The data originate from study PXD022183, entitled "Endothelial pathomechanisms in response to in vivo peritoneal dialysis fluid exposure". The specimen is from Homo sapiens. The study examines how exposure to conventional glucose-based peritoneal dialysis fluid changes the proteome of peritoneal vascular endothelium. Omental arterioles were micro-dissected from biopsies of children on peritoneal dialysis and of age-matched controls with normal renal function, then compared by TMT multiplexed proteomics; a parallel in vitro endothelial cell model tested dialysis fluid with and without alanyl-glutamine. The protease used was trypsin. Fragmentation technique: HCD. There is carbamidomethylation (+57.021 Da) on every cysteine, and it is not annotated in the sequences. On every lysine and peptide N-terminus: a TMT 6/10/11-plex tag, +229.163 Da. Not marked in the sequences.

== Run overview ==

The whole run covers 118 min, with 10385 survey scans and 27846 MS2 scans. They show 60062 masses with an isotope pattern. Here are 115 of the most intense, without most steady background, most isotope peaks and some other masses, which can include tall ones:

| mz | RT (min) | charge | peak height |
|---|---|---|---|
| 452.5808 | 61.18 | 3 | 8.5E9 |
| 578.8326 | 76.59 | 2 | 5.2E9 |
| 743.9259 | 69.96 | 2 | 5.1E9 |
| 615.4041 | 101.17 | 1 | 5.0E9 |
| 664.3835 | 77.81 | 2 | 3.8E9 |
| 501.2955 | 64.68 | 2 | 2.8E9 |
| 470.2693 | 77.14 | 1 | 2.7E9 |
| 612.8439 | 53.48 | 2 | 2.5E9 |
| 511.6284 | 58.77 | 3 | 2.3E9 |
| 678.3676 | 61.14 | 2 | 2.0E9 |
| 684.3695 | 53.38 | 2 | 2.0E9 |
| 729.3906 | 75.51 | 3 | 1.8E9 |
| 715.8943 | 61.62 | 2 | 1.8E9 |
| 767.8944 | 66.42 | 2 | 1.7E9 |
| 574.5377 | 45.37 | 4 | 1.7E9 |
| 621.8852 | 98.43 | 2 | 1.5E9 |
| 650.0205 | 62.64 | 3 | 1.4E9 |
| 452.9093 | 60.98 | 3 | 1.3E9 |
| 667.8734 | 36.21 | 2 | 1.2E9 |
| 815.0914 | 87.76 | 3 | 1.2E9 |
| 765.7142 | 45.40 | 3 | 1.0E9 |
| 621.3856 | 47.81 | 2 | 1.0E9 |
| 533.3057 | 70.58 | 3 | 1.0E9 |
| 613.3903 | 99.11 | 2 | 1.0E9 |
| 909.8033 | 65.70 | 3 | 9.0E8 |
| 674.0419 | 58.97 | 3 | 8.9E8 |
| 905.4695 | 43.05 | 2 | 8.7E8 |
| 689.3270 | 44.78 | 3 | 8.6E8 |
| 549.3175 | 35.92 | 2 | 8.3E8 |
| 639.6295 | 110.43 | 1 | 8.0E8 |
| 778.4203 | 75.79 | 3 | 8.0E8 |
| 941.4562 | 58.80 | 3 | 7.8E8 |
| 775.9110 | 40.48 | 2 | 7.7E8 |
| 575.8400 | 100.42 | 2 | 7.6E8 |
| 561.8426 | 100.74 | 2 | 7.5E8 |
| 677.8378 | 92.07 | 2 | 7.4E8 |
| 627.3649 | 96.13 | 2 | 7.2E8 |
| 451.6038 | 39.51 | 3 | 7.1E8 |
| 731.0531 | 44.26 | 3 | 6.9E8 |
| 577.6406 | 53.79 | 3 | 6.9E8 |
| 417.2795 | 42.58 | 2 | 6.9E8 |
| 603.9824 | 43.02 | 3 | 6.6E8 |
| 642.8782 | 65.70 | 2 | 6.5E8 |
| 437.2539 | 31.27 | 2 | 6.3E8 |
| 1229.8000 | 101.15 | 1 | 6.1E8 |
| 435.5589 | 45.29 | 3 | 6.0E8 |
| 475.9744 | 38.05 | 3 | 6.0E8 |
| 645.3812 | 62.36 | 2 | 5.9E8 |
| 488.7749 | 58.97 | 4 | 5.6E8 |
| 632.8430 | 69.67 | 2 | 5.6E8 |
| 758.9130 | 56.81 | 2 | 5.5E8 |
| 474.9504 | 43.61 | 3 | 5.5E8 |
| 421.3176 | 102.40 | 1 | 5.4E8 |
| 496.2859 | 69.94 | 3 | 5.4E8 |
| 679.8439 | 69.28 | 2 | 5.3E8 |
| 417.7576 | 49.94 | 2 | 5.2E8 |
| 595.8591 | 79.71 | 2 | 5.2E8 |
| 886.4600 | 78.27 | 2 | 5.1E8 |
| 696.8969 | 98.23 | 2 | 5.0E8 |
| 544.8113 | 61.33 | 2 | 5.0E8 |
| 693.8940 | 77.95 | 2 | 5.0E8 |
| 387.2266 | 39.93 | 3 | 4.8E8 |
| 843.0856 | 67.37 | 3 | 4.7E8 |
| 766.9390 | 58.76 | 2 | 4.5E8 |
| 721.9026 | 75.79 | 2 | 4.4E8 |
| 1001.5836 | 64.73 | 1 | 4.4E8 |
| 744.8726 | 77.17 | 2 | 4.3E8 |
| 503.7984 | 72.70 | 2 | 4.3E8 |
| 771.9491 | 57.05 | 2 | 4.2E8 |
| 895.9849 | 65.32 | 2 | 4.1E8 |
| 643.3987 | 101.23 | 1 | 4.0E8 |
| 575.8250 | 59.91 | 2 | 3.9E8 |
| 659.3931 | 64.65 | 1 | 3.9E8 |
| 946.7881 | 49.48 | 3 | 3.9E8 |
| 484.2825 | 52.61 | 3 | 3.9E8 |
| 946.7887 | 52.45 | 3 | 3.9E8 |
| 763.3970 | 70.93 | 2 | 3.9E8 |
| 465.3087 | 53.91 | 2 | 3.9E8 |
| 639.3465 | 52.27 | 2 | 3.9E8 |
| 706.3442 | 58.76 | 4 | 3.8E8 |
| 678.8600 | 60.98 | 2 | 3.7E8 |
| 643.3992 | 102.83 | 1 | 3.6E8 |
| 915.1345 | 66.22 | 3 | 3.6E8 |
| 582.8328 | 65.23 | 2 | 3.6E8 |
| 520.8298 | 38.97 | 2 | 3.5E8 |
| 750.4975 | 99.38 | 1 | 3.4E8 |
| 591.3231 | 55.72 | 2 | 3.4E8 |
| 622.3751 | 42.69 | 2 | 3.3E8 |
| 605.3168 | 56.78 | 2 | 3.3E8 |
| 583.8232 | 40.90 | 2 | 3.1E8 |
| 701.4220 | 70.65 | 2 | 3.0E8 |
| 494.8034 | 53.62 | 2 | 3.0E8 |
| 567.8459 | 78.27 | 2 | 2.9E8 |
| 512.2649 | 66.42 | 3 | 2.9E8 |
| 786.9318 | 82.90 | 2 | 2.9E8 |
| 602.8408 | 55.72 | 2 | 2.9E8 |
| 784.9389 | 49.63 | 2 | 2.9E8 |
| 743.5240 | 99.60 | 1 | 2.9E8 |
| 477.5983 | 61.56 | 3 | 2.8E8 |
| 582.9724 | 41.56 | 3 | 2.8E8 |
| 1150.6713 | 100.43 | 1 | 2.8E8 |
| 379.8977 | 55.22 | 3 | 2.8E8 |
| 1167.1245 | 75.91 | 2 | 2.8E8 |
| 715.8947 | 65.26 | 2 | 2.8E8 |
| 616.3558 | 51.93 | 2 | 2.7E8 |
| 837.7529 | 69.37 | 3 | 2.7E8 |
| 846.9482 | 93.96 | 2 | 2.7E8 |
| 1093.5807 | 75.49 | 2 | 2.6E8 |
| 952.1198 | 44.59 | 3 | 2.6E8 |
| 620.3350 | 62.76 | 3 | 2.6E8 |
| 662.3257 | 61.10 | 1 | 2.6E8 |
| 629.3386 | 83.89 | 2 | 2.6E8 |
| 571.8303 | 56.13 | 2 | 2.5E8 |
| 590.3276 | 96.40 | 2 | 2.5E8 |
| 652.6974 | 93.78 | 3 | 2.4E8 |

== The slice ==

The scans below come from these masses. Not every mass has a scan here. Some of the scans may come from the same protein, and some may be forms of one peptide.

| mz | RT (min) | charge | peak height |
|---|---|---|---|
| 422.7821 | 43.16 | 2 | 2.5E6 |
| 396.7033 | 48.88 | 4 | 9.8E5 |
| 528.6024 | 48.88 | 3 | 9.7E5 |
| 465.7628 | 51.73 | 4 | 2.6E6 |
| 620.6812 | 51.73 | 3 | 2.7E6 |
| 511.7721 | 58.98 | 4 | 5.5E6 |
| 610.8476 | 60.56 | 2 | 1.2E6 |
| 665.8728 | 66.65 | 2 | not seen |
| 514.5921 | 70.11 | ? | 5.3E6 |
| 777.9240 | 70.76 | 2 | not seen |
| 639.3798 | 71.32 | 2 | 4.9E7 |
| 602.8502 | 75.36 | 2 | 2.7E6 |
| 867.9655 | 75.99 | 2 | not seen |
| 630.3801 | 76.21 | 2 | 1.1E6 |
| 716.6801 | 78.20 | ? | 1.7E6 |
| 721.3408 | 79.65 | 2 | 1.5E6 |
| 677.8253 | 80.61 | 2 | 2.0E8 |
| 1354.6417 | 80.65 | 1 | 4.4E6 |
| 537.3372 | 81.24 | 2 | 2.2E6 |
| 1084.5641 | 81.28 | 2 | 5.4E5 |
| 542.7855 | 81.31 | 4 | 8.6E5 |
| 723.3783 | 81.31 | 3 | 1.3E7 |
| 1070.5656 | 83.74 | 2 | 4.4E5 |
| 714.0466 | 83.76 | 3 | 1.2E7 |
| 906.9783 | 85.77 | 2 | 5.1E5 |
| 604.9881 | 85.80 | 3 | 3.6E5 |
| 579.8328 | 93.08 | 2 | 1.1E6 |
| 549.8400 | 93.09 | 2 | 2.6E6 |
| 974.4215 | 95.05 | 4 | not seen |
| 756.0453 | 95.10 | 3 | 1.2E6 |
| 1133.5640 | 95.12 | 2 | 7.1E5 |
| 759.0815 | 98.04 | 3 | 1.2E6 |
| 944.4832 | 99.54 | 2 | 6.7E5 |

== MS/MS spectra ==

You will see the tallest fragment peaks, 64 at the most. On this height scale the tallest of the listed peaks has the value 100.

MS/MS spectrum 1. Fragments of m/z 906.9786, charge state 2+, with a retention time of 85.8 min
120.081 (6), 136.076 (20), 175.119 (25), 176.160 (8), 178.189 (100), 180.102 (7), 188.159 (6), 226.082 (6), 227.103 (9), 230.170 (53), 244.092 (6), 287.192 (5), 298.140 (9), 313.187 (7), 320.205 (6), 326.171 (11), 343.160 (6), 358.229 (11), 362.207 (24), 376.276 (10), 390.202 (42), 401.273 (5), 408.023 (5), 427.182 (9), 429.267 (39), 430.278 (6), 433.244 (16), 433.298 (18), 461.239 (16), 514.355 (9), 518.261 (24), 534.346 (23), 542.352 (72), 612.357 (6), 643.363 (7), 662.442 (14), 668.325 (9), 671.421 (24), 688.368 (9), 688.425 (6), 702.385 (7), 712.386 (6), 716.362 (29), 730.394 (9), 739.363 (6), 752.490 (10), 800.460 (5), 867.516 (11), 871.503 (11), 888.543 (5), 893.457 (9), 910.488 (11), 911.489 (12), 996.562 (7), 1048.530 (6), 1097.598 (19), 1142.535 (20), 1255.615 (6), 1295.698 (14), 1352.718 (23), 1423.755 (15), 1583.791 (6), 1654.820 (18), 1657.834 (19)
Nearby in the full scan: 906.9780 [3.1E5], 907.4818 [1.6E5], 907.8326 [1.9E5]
Peptide call: CAGPTPEAELQALAR (confidence 0.99)
Protein: Ribosome biogenesis regulatory protein homolog (RRS1, Q15050)
Fragment annotation:
  175.119 y1
  230.170 intact tag
  298.140 internal-PEA
  313.187 internal-LQA
  362.207 a1
  390.202 b1
  427.182 internal-PEAE
  430.278 y4
  433.244 a2
  461.239 b2
  518.261 b3
  668.325 internal-PEAELQ
  671.421 y6
  688.368 a5
  712.386 y14^2
  716.362 b5
  800.460 y7
  871.503 y8
  1097.598 y10
  1142.535 b9
  1255.615 b10
  1295.698 y12
  1352.718 y13
  1423.755 y14

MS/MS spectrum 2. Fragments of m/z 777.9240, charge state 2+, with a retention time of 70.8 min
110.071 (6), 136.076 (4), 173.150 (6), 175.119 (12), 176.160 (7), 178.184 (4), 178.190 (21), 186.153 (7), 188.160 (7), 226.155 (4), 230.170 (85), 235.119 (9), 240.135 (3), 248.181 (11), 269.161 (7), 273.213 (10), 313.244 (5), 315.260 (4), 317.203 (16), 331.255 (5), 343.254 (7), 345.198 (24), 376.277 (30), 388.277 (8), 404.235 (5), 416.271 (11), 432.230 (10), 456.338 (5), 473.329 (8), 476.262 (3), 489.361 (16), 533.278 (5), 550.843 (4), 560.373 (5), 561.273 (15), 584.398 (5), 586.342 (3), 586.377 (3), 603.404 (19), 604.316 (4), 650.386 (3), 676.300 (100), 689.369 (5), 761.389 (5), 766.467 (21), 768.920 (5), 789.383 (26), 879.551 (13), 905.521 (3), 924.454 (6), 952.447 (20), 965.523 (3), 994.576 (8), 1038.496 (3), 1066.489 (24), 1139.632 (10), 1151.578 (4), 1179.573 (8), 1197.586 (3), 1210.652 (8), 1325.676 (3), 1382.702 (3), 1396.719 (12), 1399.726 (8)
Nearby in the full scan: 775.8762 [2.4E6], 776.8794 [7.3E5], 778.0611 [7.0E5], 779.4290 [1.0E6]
Peptide call: DSEDIYNLK (confidence 0.99)
Protein: Carboxymethylenebutenolidase homolog (CMBL, Q96DG6)
Fragment annotation:
  136.076 Y immonium
  230.170 intact tag
  317.203 a1
  345.198 b1
  376.277 y1
  404.235 a2
  432.230 b2
  489.361 y2
  533.278 a3
  561.273 b3
  586.377 y3-NH3
  603.404 y3
  676.300 b4
  761.389 a5
  766.467 y4
  768.920 prec-H2O^2
  789.383 b5
  879.551 y5
  924.454 a6
  952.447 b6
  994.576 y6
  1038.496 a7
  1066.489 b7
  1151.578 a8
  1179.573 b8
  1210.652 y8

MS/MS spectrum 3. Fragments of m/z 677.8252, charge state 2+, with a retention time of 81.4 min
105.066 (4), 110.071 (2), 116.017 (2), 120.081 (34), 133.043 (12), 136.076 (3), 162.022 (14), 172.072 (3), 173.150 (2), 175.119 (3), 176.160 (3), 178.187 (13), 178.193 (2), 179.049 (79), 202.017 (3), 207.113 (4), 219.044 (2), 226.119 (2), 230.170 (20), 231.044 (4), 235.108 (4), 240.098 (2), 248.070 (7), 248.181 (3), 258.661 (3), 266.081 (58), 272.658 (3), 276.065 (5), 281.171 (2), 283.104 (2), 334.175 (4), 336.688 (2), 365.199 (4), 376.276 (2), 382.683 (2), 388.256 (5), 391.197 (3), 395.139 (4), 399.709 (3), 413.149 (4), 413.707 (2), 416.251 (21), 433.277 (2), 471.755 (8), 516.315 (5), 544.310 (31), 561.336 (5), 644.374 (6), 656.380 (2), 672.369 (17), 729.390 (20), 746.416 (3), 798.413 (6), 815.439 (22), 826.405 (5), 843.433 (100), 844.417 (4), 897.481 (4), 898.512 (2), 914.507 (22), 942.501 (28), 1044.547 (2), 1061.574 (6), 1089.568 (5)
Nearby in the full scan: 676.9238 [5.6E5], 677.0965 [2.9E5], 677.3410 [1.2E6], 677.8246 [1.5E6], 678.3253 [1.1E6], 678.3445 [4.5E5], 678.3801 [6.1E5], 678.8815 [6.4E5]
Peptide call: WQQGNVFSC (confidence 0.99)
Protein: Immunoglobulin gamma-1 heavy chain (P0DOX5) (or a close relative)
Fragment annotation:
  120.081 F immonium
  133.043 C(cam) immonium
  172.072 internal-GN
  179.049 y1
  207.113 internal-FS-CO
  230.170 intact tag
  235.108 internal-FS
  248.070 y2-H2O
  266.081 y2
  334.175 internal-VFS
  388.256 a1
  395.139 y3-H2O
  413.149 y3
  416.251 b1
  516.315 a2
  544.310 b2
  644.374 a3
  672.369 b3
  729.390 b4
  815.439 a5
  826.405 b5-NH3
  843.433 b5
  914.507 a6
  942.501 b6
  1061.574 a7
  1089.568 b7

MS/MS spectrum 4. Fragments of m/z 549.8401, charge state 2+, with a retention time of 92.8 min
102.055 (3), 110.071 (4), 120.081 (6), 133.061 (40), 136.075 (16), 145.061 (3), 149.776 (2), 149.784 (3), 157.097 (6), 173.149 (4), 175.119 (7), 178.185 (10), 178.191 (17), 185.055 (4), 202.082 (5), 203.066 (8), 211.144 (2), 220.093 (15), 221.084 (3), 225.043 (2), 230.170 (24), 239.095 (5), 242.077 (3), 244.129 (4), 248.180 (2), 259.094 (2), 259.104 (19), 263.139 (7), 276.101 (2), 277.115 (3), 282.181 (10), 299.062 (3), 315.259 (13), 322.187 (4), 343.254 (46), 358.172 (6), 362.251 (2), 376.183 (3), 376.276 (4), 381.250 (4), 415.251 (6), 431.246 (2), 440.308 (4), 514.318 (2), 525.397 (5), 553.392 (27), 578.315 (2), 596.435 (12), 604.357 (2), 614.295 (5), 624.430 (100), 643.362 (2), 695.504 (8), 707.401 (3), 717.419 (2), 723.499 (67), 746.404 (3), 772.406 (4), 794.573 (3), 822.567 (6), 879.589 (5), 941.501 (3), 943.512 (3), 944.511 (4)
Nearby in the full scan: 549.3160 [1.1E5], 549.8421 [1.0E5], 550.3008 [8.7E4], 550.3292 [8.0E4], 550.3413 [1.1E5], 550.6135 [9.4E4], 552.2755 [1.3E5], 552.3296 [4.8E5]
Peptide call: LPLAVVGSN (confidence 0.99)
Protein: Septin-7 (SEPTIN7, Q16181)
Fragment annotation:
  133.061 y1
  145.061 internal-GS
  157.097 internal-VG
  202.082 y2-H2O
  203.066 y2-NH3
  211.144 internal-PL
  220.093 y2
  230.170 intact tag
  244.129 internal-VGS
  259.104 y3-H2O
  277.115 y3
  282.181 internal-PLA
  315.259 a1
  343.254 b1
  358.172 y4-H2O
  376.183 y4
  381.250 internal-PLAV
  440.308 b2
  525.397 a3
  553.392 b3
  596.435 a4
  624.430 b4
  695.504 a5
  723.499 b5
  794.573 a6
  822.567 b6
  879.589 b7

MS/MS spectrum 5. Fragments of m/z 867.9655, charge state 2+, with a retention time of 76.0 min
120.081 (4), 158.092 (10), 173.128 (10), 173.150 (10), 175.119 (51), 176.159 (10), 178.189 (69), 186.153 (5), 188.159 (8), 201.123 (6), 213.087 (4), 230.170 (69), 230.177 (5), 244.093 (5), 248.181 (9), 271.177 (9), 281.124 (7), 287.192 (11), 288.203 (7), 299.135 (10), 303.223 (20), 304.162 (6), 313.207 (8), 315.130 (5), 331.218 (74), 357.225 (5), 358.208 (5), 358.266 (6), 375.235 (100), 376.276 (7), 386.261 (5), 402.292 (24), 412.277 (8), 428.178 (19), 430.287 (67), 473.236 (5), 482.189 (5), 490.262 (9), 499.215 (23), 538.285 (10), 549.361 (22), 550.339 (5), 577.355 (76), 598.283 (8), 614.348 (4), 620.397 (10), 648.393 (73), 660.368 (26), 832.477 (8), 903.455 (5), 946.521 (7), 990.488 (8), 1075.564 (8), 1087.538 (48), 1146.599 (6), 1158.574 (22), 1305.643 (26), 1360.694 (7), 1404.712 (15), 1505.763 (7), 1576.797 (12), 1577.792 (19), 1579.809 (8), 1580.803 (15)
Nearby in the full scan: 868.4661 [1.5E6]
Peptide call: TVFAPSNEAVDSLR (confidence 0.99)
Protein: Stabilin-1 (STAB1, Q9NY15)
Fragment annotation:
  120.081 F immonium
  158.092 y1-NH3
  173.128 internal-SL-CO
  175.119 y1
  201.123 internal-SL
  230.170 intact tag
  244.093 internal-NE
  271.177 y2-NH3
  281.124 internal-PSN-H2O
  288.203 y2
  299.135 internal-PSN
  303.223 a1
  315.130 internal-NEA
  331.218 b1
  357.225 y3-H2O
  358.208 y3-NH3
  375.235 y3
  402.292 a2
  412.277 b2-H2O
  428.178 internal-PSNE
  430.287 b2
  473.236 y4-NH3
  490.262 y4
  499.215 internal-PSNEA
  549.361 a3
  577.355 b3
  598.283 internal-PSNEAV
  620.397 a4
  648.393 b4
  660.368 y6
  832.477 b6
  903.455 y8
  946.521 b7
  990.488 y9
  1075.564 b8
  1087.538 y10
  1146.599 b9
  1158.574 y11
  1305.643 y12
  1360.694 b11
  1404.712 y13

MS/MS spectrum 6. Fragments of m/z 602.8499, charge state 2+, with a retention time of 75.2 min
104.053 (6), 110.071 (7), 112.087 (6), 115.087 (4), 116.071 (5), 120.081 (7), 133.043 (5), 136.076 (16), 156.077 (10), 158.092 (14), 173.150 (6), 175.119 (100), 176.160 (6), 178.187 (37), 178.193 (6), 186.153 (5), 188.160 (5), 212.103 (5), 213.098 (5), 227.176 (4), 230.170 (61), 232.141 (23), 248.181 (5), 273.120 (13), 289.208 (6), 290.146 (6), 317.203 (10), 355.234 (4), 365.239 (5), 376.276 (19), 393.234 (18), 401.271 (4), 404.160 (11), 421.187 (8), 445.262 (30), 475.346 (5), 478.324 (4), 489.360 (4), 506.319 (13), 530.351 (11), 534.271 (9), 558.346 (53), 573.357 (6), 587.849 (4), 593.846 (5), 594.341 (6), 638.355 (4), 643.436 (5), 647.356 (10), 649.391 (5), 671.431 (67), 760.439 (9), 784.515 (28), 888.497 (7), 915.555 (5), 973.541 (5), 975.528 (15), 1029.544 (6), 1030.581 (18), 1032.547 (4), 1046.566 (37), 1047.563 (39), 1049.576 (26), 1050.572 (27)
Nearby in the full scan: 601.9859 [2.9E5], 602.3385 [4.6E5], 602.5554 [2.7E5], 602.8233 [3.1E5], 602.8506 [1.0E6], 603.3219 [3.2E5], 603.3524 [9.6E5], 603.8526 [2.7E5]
Peptide call: SQLLIMDR (confidence 0.99)
Protein: Syntaxin-binding protein 2 (STXBP2, Q15833)
Fragment annotation:
  104.053 M immonium
  112.087 R-NH3 immonium
  158.092 y1-NH3
  175.119 y1
  227.176 internal-LL
  230.170 intact tag
  273.120 y2-NH3
  289.208 a1
  290.146 y2
  317.203 b1
  355.234 internal-QLL
  404.160 y3-NH3
  421.187 y3
  445.262 b2
  530.351 a3
  534.271 y4
  558.346 b3
  593.846 prec-H2O^2
  594.341 prec-NH3^2
  643.436 a4
  647.356 y5
  671.431 b4
  760.439 y6
  784.515 b5
  888.497 y7
  915.555 b6
  1030.581 b7

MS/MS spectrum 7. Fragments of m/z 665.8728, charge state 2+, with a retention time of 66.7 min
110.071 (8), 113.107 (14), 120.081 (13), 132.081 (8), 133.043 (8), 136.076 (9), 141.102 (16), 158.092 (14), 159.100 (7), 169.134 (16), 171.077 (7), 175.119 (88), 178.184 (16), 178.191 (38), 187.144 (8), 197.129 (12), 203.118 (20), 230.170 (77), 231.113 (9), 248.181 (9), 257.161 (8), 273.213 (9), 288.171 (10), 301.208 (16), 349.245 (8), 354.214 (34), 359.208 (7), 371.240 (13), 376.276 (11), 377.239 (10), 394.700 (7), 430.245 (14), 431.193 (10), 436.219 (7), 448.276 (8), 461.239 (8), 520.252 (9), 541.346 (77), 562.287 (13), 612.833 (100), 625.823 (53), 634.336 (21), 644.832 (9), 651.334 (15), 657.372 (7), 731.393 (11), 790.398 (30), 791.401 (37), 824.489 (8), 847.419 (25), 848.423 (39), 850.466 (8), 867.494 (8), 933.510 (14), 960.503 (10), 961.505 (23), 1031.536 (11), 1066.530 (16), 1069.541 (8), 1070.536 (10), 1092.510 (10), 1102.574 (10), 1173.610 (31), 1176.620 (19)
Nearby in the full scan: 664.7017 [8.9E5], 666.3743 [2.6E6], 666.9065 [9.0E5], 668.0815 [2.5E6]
Peptide call: ACTIDGLPVR (confidence 0.99)
Protein: Pleckstrin homology-like domain family B member 1 (PHLDB1, Q86UU1)
Fragment annotation:
  133.043 C(cam) immonium
  158.092 y1-NH3
  175.119 y1
  230.170 intact tag
  257.161 y2-NH3
  273.213 a1
  301.208 b1
  354.214 y3-NH3
  371.240 y3
  461.239 b2
  541.346 y5
  562.287 b3
  790.398 b5
  847.419 b6
  960.503 b7

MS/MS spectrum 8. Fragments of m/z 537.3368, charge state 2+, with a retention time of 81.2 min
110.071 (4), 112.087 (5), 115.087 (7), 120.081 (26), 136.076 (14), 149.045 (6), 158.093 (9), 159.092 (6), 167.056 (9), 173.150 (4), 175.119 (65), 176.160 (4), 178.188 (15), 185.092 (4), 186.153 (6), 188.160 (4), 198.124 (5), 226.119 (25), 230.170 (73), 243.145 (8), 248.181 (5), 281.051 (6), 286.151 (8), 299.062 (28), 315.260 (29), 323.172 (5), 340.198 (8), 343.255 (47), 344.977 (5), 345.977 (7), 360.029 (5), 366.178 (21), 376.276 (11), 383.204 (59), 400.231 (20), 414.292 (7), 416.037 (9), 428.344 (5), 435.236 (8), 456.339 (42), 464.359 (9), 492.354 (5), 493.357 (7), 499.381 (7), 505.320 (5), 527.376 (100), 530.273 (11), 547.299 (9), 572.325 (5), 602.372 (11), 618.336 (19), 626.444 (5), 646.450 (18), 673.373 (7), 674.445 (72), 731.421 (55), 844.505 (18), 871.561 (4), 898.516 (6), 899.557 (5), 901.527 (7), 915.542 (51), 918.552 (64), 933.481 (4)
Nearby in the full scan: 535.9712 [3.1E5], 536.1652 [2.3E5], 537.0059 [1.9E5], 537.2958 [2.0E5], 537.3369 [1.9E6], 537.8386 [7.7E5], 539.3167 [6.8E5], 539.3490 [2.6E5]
Peptide call: ILAFPQR (confidence 0.95)
Protein: sn-1-specific diacylglycerol lipase ABHD11 (ABHD11, Q8NFV4)
Fragment annotation:
  112.087 R-NH3 immonium
  120.081 F immonium
  158.093 y1-NH3
  175.119 y1
  198.124 internal-PQ-CO
  226.119 internal-PQ
  230.170 intact tag
  286.151 y2-NH3
  315.260 a1
  343.255 b1
  383.204 y3-NH3
  400.231 y3
  428.344 a2
  456.339 b2
  499.381 a3
  527.376 b3
  530.273 y4-NH3
  547.299 y4
  618.336 y5
  646.450 a4
  674.445 b4
  731.421 y6
  871.561 a6
  899.557 b6

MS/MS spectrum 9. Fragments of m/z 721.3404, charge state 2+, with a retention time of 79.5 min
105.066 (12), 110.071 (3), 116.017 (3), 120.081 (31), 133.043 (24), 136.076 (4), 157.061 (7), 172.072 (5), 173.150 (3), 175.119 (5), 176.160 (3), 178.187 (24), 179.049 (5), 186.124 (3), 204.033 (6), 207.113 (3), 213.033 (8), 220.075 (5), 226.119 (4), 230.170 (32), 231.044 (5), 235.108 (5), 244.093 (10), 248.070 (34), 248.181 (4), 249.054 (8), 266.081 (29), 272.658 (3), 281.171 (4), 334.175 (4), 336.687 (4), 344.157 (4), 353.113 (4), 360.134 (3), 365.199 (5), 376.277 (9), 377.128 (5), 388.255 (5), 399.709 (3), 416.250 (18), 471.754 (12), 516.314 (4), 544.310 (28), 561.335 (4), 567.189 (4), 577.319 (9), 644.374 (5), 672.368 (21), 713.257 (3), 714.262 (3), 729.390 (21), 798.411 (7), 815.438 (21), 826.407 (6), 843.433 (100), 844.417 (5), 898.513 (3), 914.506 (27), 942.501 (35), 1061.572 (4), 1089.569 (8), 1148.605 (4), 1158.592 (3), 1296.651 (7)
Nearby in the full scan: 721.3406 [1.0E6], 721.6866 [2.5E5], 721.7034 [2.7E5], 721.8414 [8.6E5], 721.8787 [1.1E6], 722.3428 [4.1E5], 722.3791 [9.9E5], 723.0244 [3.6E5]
Against scan 3, this peptide measures about 87.03 Da heavier. The peaks in common include scan 3's b1, b2, b3, b4, b5, b6 and b7. Moved by the same mass: that scan's y1 to 266.081 (y2 here), y2 to 353.113 (y3 here).
Peptide call: WQQGNVFSCS (confidence 0.99)
Protein: Immunoglobulin gamma-1 heavy chain (P0DOX5) (or a close relative)
Fragment annotation:
  120.081 F immonium
  133.043 C(cam) immonium
  172.072 internal-GN
  207.113 internal-FS-CO
  230.170 intact tag
  235.108 internal-FS
  248.070 y2-H2O
  266.081 y2
  334.175 internal-VFS
  353.113 y3
  388.255 a1
  416.250 b1
  516.314 a2
  544.310 b2
  644.374 a3
  672.368 b3
  729.390 b4
  815.438 a5
  826.407 b5-NH3
  843.433 b5
  914.506 a6
  942.501 b6
  1061.572 a7
  1089.569 b7
  1158.592 b8-H2O

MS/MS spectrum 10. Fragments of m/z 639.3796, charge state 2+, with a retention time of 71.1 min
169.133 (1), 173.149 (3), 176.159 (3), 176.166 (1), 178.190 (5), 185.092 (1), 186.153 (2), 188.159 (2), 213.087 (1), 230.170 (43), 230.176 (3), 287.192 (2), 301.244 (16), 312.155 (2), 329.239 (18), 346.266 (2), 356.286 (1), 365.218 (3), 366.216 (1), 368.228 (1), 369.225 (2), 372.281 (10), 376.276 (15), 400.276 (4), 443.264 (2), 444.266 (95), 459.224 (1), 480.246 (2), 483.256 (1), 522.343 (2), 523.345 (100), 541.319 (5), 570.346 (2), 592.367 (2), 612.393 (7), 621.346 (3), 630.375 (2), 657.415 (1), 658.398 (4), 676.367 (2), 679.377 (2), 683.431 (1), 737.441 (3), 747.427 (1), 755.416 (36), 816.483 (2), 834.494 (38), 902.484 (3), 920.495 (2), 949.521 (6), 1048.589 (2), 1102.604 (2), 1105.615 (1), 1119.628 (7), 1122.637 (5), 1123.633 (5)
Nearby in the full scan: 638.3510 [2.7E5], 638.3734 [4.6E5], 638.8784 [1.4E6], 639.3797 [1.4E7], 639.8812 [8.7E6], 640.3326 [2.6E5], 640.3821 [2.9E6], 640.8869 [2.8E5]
Peptide call: VAPEEFK (confidence 0.65); else none of these (confidence 0.35)
Protein: Cysteine-rich hydrophobic domain-containing protein 1 (CHIC1, Q5VXU3) (or a close relative), if the peptide is right
Fragment annotation:
  230.170 intact tag
  301.244 a1
  329.239 b1
  372.281 a2
  376.276 y1
  400.276 b2
  523.345 y2
  630.375 prec-H2O^2
  755.416 b5
  902.484 b6
  949.521 y6

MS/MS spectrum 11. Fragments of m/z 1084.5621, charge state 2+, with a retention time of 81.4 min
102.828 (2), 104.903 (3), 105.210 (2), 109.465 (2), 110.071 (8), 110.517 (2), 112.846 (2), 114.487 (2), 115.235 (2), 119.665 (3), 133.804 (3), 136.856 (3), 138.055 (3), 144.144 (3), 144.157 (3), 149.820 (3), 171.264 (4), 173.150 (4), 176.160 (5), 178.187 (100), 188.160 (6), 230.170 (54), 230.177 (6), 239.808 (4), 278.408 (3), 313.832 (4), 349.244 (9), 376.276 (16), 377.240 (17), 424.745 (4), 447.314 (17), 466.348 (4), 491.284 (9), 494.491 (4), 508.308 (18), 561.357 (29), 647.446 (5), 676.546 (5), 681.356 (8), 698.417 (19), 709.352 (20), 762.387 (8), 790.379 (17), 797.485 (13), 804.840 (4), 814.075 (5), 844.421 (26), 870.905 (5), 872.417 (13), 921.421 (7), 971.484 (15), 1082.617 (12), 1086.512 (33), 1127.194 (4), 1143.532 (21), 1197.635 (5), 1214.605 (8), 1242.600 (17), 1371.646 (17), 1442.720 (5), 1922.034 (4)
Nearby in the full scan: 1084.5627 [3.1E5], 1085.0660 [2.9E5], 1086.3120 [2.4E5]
Peptide call: FNW[+31.9898]YVDGVEVHNAK (confidence 0.90)
Protein: Immunoglobulin gamma-1 heavy chain (P0DOX5) (or a close relative)
Fragment annotation:
  110.071 H immonium
  230.170 intact tag
  349.244 a1
  376.276 y1
  377.240 b1
  447.314 y2
  491.284 b2
  561.357 y3
  681.356 a3
  698.417 y4
  709.352 b3
  797.485 y5
  844.421 a4
  872.417 b4
  971.484 b5
  1082.617 y8
  1086.512 b6
  1143.532 b7
  1197.635 y9
  1214.605 a8
  1242.600 b8
  1371.646 b9

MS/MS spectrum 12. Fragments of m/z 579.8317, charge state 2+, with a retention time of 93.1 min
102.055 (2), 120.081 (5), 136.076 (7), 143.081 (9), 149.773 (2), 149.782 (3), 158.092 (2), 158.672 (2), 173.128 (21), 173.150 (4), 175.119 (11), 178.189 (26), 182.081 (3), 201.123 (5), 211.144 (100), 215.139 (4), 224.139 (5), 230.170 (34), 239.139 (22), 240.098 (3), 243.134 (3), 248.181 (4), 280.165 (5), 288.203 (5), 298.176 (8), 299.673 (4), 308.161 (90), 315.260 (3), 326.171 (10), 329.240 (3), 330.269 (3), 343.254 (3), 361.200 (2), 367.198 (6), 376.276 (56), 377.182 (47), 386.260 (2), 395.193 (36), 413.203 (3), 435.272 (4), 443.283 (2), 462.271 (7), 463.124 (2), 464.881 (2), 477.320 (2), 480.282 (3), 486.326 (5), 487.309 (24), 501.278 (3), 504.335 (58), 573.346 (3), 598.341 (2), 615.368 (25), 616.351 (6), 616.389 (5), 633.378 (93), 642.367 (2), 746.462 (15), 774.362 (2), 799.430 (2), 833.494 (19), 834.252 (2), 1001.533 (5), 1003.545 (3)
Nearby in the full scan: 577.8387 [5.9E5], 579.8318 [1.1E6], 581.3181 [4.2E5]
Peptide call: unidentified

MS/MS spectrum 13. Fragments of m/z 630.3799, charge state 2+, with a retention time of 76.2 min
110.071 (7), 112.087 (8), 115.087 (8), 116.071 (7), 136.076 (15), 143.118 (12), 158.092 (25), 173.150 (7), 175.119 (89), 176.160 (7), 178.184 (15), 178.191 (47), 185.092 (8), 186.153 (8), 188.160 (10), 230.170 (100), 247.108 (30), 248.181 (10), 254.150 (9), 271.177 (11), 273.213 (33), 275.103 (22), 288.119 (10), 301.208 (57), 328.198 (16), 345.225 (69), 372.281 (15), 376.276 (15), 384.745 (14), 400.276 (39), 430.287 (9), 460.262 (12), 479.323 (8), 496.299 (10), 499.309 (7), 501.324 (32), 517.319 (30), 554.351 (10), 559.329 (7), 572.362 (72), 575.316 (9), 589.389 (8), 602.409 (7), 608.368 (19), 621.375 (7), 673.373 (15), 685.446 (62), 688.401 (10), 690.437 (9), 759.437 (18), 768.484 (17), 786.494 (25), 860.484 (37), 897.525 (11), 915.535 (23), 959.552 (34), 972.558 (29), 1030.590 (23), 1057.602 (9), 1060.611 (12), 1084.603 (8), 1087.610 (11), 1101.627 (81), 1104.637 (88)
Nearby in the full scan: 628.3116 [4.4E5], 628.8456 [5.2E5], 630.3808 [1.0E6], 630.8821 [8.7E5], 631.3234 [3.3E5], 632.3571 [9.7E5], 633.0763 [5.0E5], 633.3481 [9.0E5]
Peptide call: AVTALTEGLR (confidence 0.99)
Protein: Dehydrogenase/reductase SDR family member 11 (DHRS11, Q6UWP2)
Fragment annotation:
  112.087 R-NH3 immonium
  158.092 y1-NH3
  175.119 y1
  230.170 intact tag
  271.177 y2-NH3
  273.213 a1
  288.119 internal-TEG
  301.208 b1
  328.198 y3-NH3
  345.225 y3
  372.281 a2
  400.276 b2
  501.324 b3
  554.351 b4-H2O
  572.362 b4
  575.316 y5
  621.375 prec-H2O^2
  685.446 b5
  688.401 y6
  759.437 y7
  768.484 b6-H2O
  786.494 b6
  860.484 y8
  897.525 b7-H2O
  915.535 b7
  959.552 y9
  972.558 b8

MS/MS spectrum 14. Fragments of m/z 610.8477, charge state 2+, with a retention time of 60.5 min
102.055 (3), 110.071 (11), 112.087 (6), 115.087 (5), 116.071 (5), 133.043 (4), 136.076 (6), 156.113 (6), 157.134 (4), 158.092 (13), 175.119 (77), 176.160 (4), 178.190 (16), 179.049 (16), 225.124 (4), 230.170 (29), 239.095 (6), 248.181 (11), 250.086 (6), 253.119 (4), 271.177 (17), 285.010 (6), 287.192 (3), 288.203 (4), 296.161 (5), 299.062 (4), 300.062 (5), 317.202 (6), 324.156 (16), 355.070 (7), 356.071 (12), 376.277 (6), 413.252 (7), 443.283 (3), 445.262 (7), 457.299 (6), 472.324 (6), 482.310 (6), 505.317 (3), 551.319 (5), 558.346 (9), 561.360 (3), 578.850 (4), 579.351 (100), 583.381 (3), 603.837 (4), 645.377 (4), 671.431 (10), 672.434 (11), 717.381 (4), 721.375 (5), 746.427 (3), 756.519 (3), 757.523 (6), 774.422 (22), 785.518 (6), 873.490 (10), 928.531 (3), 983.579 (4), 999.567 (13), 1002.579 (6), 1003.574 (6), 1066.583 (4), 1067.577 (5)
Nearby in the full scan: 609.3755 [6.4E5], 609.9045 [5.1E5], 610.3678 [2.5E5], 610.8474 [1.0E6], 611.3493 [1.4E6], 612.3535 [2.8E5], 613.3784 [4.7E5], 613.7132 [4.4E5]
Against scan 6, this peptide measures about 16.00 Da heavier. Recurring here: that scan's b1, b2, b3, b4 and y1.
Peptide call: SQLLIM[+15.9949]DR (confidence 0.95)
Protein: Syntaxin-binding protein 2 (STXBP2, Q15833)
Fragment annotation:
  112.087 R-NH3 immonium
  158.092 y1-NH3
  175.119 y1
  230.170 intact tag
  317.202 b1
  445.262 b2
  558.346 b3
  578.850 prec-CH4SO^2
  671.431 b4

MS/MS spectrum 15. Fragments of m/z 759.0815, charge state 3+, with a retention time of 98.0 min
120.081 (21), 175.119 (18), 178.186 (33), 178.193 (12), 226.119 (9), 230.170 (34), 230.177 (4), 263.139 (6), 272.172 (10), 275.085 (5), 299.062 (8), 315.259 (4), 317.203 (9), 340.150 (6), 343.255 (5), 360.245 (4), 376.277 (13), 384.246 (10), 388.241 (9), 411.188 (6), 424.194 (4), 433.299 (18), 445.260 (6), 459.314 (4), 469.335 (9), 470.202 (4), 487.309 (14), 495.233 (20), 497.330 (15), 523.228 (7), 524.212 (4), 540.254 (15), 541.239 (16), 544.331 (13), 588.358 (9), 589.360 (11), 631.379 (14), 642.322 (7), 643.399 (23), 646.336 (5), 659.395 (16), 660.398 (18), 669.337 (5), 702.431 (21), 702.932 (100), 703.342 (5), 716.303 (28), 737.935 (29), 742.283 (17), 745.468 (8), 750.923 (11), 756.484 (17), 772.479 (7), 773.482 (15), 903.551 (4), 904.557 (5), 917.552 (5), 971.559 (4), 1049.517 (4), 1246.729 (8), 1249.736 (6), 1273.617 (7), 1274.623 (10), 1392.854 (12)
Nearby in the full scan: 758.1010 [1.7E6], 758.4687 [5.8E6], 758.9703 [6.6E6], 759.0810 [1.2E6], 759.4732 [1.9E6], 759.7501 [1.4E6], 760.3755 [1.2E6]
Peptide call: NTVVLFVPQQEAW[+31.9898]VVER (confidence 0.35); else none of these (confidence 0.65)
Protein: Stomatin-like protein 2, mitochondrial (STOML2, Q9UJZ1), if the peptide is right
Fragment annotation:
  120.081 F immonium
  175.119 y1
  230.170 intact tag
  445.260 b2
  544.331 b3
  643.399 b4
  703.342 y5-NH3
  756.484 b5
  903.551 b6
  904.557 b6 13C
  1273.617 y10
  1274.623 y10 13C

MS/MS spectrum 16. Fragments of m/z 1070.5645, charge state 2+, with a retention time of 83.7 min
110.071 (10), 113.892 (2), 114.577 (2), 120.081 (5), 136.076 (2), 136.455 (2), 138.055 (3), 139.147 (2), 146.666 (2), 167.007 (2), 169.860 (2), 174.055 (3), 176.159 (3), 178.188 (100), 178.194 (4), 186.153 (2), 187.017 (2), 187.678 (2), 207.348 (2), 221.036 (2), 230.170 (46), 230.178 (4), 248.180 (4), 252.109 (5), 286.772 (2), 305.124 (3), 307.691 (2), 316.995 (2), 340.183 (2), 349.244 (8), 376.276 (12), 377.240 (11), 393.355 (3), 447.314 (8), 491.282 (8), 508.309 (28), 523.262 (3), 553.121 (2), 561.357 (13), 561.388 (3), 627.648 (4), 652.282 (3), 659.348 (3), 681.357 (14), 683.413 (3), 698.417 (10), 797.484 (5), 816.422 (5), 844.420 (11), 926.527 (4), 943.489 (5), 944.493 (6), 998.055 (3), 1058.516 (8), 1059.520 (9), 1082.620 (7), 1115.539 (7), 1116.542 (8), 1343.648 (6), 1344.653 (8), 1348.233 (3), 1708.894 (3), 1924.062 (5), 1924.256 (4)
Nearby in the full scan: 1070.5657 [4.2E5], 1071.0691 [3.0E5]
Relative to scan 11, this peptide measures about 28.00 Da lighter. Shared peaks include that scan's b1, b2, y1, y2, y3, y4, y5 and y8. Moved by the same mass: scan 11's b3 to 681.357, b4 to 844.420, b5 to 943.489, b6 to 1058.516, b7 to 1115.539.
Peptide call: FNW[+3.9949]YVDGVEVHNAK (confidence 0.90)
Protein: Immunoglobulin gamma-1 heavy chain (P0DOX5) (or a close relative)
Fragment annotation:
  110.071 H immonium
  120.081 F immonium
  136.076 Y immonium
  230.170 intact tag
  349.244 a1
  376.276 y1
  377.240 b1
  447.314 y2
  491.282 b2
  561.357 y3
  681.357 b3
  698.417 y4
  797.484 y5
  816.422 y12-H2O^2
  844.420 b4
  926.527 y6
  943.489 b5
  944.493 b5 13C
  1058.516 b6
  1059.520 b6 13C
  1082.620 y8
  1115.539 b7
  1116.542 b7 13C
  1343.648 b9
  1344.653 b9 13C

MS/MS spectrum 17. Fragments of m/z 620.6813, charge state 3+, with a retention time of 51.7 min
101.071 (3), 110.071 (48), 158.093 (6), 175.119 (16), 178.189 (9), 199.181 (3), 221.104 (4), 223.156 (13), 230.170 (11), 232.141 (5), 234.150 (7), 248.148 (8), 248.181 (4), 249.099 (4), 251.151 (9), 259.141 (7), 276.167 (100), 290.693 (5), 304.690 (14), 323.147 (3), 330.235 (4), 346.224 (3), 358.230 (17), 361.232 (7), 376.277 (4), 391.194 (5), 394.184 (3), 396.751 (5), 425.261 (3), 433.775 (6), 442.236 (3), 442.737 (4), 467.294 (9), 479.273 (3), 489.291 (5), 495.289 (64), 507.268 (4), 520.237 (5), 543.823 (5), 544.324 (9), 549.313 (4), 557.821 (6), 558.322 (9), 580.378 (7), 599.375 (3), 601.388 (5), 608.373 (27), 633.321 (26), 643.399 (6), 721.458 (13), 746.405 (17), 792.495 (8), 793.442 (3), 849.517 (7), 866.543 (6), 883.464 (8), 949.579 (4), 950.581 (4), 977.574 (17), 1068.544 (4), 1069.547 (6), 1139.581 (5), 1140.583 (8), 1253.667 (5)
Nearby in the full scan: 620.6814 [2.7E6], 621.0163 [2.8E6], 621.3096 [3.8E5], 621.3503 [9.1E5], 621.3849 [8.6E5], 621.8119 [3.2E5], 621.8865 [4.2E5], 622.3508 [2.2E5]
Peptide call: QHIIAGQHILEDTR (confidence 0.99)
Protein: Stabilin-1 (STAB1, Q9NY15)
Fragment annotation:
  101.071 Q immonium
  110.071 H immonium
  158.093 y1-NH3
  175.119 y1
  223.156 internal-HI-CO
  230.170 intact tag
  248.148 b2^2
  251.151 internal-HI
  259.141 y2-NH3
  276.167 y2
  304.690 b3^2
  323.147 internal-GQH
  330.235 a1
  358.230 b1
  361.232 b4^2
  391.194 y3
  394.184 internal-AGQH
  396.751 b5^2
  425.261 b6^2
  442.236 y7^2
  467.294 a2
  489.291 b7^2
  495.289 b2
  520.237 y4
  549.313 b8-NH3^2
  557.821 b8^2
  558.322 b8^2 13C
  580.378 a3
  608.373 b3
  633.321 y5
  721.458 b4
  746.405 y6
  792.495 b5
  849.517 b6
  883.464 y7
  949.579 a7
  950.581 a7 13C
  977.574 b7
  1068.544 y9
  1139.581 y10

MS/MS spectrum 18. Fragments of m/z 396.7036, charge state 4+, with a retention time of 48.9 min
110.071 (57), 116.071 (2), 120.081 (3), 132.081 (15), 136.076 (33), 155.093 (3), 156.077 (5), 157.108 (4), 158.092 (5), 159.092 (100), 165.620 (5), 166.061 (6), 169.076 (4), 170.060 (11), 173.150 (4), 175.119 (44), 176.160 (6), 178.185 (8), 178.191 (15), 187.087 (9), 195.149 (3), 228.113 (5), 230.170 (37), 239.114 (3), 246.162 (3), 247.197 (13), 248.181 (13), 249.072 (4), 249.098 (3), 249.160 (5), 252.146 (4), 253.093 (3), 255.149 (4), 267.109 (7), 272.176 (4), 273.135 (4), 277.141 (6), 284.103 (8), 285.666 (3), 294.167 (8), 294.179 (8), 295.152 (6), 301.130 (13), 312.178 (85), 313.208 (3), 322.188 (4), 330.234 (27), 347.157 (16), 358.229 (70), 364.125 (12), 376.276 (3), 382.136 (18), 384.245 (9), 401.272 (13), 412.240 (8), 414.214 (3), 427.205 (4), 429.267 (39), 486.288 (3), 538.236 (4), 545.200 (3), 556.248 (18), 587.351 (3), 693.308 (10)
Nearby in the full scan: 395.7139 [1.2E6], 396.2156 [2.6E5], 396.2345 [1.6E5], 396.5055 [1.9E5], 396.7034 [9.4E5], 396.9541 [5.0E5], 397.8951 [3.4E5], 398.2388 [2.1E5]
Peptide call: QAWLYHEDHR (confidence 0.99)
Protein: Stabilin-1 (STAB1, Q9NY15)
Fragment annotation:
  110.071 H immonium
  136.076 Y immonium
  157.108 y1-H2O
  158.092 y1-NH3
  159.092 W immonium
  175.119 y1
  230.170 intact tag
  239.114 internal-HE-CO
  249.098 internal-HE-H2O
  253.093 internal-DH
  267.109 internal-HE
  273.135 internal-YH-CO
  294.167 y2-H2O
  295.152 y2-NH3
  301.130 internal-YH
  312.178 y2
  330.234 a1
  347.157 y5^2
  358.229 b1
  364.125 internal-HED-H2O
  382.136 internal-HED
  401.272 a2
  412.240 b2-NH3
  414.214 internal-LYH
  427.205 y3
  429.267 b2
  538.236 y4-H2O
  545.200 internal-YHED
  556.248 y4
  587.351 a3
  693.308 y5

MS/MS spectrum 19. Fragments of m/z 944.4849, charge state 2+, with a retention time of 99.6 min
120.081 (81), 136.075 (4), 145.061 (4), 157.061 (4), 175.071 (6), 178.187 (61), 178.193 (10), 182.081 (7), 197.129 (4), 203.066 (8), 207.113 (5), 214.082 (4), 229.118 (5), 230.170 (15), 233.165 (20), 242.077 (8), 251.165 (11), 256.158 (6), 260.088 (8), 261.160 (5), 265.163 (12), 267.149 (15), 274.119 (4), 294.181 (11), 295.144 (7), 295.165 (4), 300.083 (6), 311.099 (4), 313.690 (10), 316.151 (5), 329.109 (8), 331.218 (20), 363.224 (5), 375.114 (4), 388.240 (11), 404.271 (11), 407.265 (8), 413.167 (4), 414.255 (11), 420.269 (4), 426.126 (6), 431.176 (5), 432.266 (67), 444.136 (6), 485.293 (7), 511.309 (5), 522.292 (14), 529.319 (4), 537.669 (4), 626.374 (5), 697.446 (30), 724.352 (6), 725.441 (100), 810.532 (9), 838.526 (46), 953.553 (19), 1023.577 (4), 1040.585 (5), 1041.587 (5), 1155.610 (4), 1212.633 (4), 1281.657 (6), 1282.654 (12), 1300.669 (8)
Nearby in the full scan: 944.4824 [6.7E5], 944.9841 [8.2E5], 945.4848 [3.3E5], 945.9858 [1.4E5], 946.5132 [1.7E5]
Peptide call: TTPPVLDSDGSFFLY (confidence 0.99)
Protein: Immunoglobulin gamma-1 heavy chain (P0DOX5) (or a close relative)
Fragment annotation:
  120.081 F immonium
  136.075 Y immonium
  145.061 internal-GS
  175.071 internal-DS-CO
  182.081 y1
  197.129 internal-PV
  203.066 internal-DS
  229.118 internal-LD
  230.170 intact tag
  233.165 internal-FL-CO
  242.077 internal-SDG-H2O
  260.088 internal-SDG
  261.160 internal-FL
  267.149 internal-FF-CO
  294.181 internal-PPV
  295.144 internal-FF
  295.165 y2
  316.151 internal-LDS
  331.218 b1
  375.114 internal-DSDG
  404.271 a2
  407.265 internal-PPVL
  414.255 b2-H2O
  431.176 internal-LDSD
  432.266 b2
  511.309 b3-H2O
  522.292 internal-PPVLD
  529.319 b3
  626.374 b4
  697.446 a5
  725.441 b5
  810.532 a6
  838.526 b6
  953.553 b7
  1040.585 b8
  1041.587 b8 13C
  1155.610 b9
  1212.633 b10
  1281.657 b11-H2O

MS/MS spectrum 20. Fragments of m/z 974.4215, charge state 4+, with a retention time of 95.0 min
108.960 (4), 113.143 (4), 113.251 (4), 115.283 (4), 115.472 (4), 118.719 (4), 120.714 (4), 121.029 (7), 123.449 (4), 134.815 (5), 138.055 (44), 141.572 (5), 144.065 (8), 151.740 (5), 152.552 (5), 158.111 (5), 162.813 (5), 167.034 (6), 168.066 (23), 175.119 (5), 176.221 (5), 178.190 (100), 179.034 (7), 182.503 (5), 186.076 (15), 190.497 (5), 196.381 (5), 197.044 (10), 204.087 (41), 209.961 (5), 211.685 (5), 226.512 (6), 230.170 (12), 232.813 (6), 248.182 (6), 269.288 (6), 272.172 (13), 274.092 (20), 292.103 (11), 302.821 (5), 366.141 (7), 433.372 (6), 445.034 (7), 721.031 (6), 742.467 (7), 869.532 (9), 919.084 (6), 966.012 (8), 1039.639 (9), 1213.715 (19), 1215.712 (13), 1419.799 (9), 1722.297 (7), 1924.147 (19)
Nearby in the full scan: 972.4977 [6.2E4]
Peptide call: unknown

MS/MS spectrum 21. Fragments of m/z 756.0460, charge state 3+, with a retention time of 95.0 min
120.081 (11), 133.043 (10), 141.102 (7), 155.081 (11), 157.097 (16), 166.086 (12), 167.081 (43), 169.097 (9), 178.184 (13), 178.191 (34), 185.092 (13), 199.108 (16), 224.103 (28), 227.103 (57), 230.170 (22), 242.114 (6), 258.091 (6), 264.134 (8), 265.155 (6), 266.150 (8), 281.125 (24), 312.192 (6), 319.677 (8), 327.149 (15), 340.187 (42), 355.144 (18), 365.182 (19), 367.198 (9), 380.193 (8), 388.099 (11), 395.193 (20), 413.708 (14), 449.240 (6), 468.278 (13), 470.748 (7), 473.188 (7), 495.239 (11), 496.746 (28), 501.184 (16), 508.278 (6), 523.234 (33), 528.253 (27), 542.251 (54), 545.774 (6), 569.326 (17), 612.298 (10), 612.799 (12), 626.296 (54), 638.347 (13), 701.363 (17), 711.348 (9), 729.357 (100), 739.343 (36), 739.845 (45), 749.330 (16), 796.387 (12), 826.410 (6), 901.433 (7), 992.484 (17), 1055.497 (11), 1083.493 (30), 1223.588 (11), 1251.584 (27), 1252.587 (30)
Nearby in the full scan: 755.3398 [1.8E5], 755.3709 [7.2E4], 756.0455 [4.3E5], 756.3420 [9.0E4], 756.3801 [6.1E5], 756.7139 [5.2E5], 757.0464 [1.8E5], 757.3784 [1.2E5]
Peptide call: THTCPPCPAPELLGGPSVF (confidence 0.99)
Protein: Immunoglobulin gamma-1 heavy chain (P0DOX5) (or a close relative)
Fragment annotation:
  120.081 F immonium
  133.043 C(cam) immonium
  166.086 y1
  224.103 internal-GPS-H2O
  230.170 intact tag
  242.114 internal-GPS
  265.155 y2
  266.150 internal-PAP
  340.187 internal-PEL
  355.144 internal-CPP
  365.182 b4^2
  395.193 internal-PAPE
  413.708 b5^2
  449.240 y4
  468.278 b2
  508.278 internal-PAPEL
  523.234 internal-PPCPA
  542.251 b7^2
  569.326 b3
  626.296 b9^2
  701.363 a4
  711.348 b4-H2O
  729.357 b4
  739.343 b11^2
  739.845 b11^2 13C
  826.410 b5
  992.484 b17-H2O^2
  1055.497 a7
  1083.493 b7
  1223.588 a9
  1251.584 b9
  1252.587 b9 13C

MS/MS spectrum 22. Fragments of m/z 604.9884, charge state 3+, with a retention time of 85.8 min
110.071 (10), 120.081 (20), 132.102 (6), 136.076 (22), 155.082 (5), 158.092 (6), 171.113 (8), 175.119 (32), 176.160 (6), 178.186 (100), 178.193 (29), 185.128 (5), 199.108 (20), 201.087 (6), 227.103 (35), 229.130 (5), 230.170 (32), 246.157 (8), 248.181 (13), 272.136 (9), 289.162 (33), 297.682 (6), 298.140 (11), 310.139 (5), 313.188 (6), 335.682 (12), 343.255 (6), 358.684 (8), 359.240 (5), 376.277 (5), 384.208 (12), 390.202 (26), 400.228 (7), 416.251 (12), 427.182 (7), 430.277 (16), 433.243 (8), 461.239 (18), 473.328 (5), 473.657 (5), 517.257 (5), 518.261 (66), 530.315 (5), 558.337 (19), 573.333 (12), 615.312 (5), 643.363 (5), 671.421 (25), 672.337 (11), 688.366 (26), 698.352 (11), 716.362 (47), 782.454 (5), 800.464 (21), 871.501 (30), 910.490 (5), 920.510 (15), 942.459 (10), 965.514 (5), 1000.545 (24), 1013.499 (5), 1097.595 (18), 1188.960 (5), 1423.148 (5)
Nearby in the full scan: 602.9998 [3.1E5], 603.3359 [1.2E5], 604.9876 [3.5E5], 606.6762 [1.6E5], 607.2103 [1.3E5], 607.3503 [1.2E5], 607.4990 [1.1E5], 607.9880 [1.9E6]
Same neutral mass as scan 1, at another charge and at about the same time. Shared peaks include scan 1's b3, b5, y1, y4, y6, y7, y8 and y10.
Peptide call: CAGPTPEAELQALAR (confidence 0.99)
Protein: Ribosome biogenesis regulatory protein homolog (RRS1, Q15050)
Fragment annotation:
  155.082 internal-GP
  158.092 y1-NH3
  171.113 internal-PT-CO
  175.119 y1
  185.128 internal-AL
  199.108 internal-PT
  201.087 internal-EA
  227.103 internal-PE
  229.130 y2-NH3
  230.170 intact tag
  246.157 y2
  298.140 internal-PEA
  313.188 internal-LQA
  359.240 y3
  390.202 b1
  427.182 internal-PEAE
  430.277 y4
  433.243 a2
  461.239 b2
  518.261 b3
  558.337 y5
  615.312 b4
  671.421 y6
  688.366 a5
  698.352 b5-H2O
  716.362 b5
  782.454 y7-H2O
  800.464 y7
  871.501 y8
  942.459 b7
  1000.545 y9
  1013.499 b8
  1097.595 y10

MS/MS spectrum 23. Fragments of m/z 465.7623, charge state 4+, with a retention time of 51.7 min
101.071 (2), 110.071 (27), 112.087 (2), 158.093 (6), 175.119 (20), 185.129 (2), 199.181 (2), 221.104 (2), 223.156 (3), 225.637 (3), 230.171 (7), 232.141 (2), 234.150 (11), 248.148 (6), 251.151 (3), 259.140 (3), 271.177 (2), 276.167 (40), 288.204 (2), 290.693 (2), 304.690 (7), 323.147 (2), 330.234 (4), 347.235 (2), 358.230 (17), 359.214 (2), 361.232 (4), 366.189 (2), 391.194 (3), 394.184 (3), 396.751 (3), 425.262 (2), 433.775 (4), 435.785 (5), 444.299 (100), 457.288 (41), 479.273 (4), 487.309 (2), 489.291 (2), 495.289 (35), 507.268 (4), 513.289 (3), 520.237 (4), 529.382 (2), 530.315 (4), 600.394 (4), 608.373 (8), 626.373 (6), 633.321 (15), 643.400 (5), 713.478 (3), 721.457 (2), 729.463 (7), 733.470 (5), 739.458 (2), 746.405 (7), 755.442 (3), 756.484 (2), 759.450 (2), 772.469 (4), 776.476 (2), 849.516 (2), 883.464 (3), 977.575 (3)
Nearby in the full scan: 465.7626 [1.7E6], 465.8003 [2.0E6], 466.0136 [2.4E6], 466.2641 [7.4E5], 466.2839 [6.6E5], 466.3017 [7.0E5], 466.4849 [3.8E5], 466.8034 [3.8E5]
The same neutral mass as scan 17, at another charge and at about the same time. Recurring here: that scan's b7^2, y1, y2, y3, y4, y5, y6 and y7.
Peptide call: QHIIAGQHILEDTR (confidence 0.99)
Protein: Stabilin-1 (STAB1, Q9NY15)
Fragment annotation:
  101.071 Q immonium
  110.071 H immonium
  112.087 R-NH3 immonium
  158.093 y1-NH3
  175.119 y1
  185.129 internal-IA
  223.156 internal-HI-CO
  230.171 intact tag
  248.148 b2^2
  251.151 internal-HI
  259.140 y2-NH3
  276.167 y2
  304.690 b3^2
  323.147 internal-GQH
  330.234 a1
  358.230 b1
  361.232 b4^2
  391.194 y3
  394.184 internal-AGQH
  396.751 b5^2
  425.262 b6^2
  489.291 b7^2
  495.289 b2
  520.237 y4
  608.373 b3
  633.321 y5
  721.457 b4
  746.405 y6
  849.516 b6
  883.464 y7
  977.575 b7

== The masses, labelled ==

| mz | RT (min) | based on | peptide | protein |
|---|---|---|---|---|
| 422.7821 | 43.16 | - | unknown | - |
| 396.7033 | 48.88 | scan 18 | QAWLYHEDHR | STAB1 |
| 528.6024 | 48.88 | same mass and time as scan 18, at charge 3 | QAWLYHEDHR | STAB1 |
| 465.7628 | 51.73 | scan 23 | QHIIAGQHILEDTR | STAB1 |
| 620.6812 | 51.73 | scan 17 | QHIIAGQHILEDTR | STAB1 |
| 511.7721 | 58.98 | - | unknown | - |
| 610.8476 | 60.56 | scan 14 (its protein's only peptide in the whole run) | SQLLIM[+15.9949]DR | STXBP2 (rests on one peptide) |
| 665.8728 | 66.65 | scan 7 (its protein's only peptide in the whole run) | ACTIDGLPVR | PHLDB1 (rests on one peptide) |
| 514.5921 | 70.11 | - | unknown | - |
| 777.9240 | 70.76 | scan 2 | DSEDIYNLK | CMBL |
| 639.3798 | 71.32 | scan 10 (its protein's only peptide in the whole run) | VAPEEFK (uncertain) | CHIC1 (or a close relative), if the peptide is right (rests on one peptide) |
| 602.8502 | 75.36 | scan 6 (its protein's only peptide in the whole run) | SQLLIMDR | STXBP2 (rests on one peptide) |
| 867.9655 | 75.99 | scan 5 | TVFAPSNEAVDSLR | STAB1 |
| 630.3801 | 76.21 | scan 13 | AVTALTEGLR | DHRS11 |
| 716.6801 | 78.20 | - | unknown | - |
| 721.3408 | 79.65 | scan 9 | WQQGNVFSCS | Immunoglobulin gamma-1 heavy chain (P0DOX5) (or a close relative) |
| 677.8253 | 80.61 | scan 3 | WQQGNVFSC | Immunoglobulin gamma-1 heavy chain (P0DOX5) (or a close relative) |
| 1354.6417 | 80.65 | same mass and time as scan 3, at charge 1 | WQQGNVFSC | Immunoglobulin gamma-1 heavy chain (P0DOX5) (or a close relative) |
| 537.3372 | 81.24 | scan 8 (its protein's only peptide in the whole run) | ILAFPQR | ABHD11 (rests on one peptide) |
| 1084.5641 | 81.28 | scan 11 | FNW[+31.9898]YVDGVEVHNAK | Immunoglobulin gamma-1 heavy chain (P0DOX5) (or a close relative) |
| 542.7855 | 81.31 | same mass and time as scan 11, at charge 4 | FNW[+31.9898]YVDGVEVHNAK | Immunoglobulin gamma-1 heavy chain (P0DOX5) (or a close relative) |
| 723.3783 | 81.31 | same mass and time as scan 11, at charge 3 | FNW[+31.9898]YVDGVEVHNAK | Immunoglobulin gamma-1 heavy chain (P0DOX5) (or a close relative) |
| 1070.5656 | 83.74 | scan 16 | FNW[+3.9949]YVDGVEVHNAK | Immunoglobulin gamma-1 heavy chain (P0DOX5) (or a close relative) |
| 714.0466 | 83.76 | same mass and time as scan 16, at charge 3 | FNW[+3.9949]YVDGVEVHNAK | Immunoglobulin gamma-1 heavy chain (P0DOX5) (or a close relative) |
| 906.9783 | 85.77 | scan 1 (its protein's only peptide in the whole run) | CAGPTPEAELQALAR | RRS1 (rests on one peptide) |
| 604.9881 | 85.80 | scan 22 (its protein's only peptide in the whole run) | CAGPTPEAELQALAR | RRS1 (rests on one peptide) |
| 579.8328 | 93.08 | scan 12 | unknown | - |
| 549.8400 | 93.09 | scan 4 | LPLAVVGSN | SEPTIN7 |
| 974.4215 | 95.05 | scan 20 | unknown | - |
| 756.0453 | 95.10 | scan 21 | THTCPPCPAPELLGGPSVF | Immunoglobulin gamma-1 heavy chain (P0DOX5) (or a close relative) |
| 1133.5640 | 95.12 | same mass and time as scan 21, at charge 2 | THTCPPCPAPELLGGPSVF | Immunoglobulin gamma-1 heavy chain (P0DOX5) (or a close relative) |
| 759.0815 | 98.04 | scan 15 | NTVVLFVPQQEAW[+31.9898]VVER (only a guess) | STOML2, if the peptide is right |
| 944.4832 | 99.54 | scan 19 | TTPPVLDSDGSFFLY | Immunoglobulin gamma-1 heavy chain (P0DOX5) (or a close relative) |

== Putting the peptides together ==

- Scans 3, 9, 11, 16, 19 and 21: 5 peptides of Immunoglobulin gamma-1 heavy chain (P0DOX5). These scans cover residues 225-243, 277-290, 395-409 and 419-428 of its 449 residues. Each could also come from a close relative.
- Scans 5, 17, 18 and 23: 3 peptides of Stabilin-1 (STAB1, Q9NY15). These scans cover residues 423-436, 542-555 and 1779-1788 of its 2570 residues.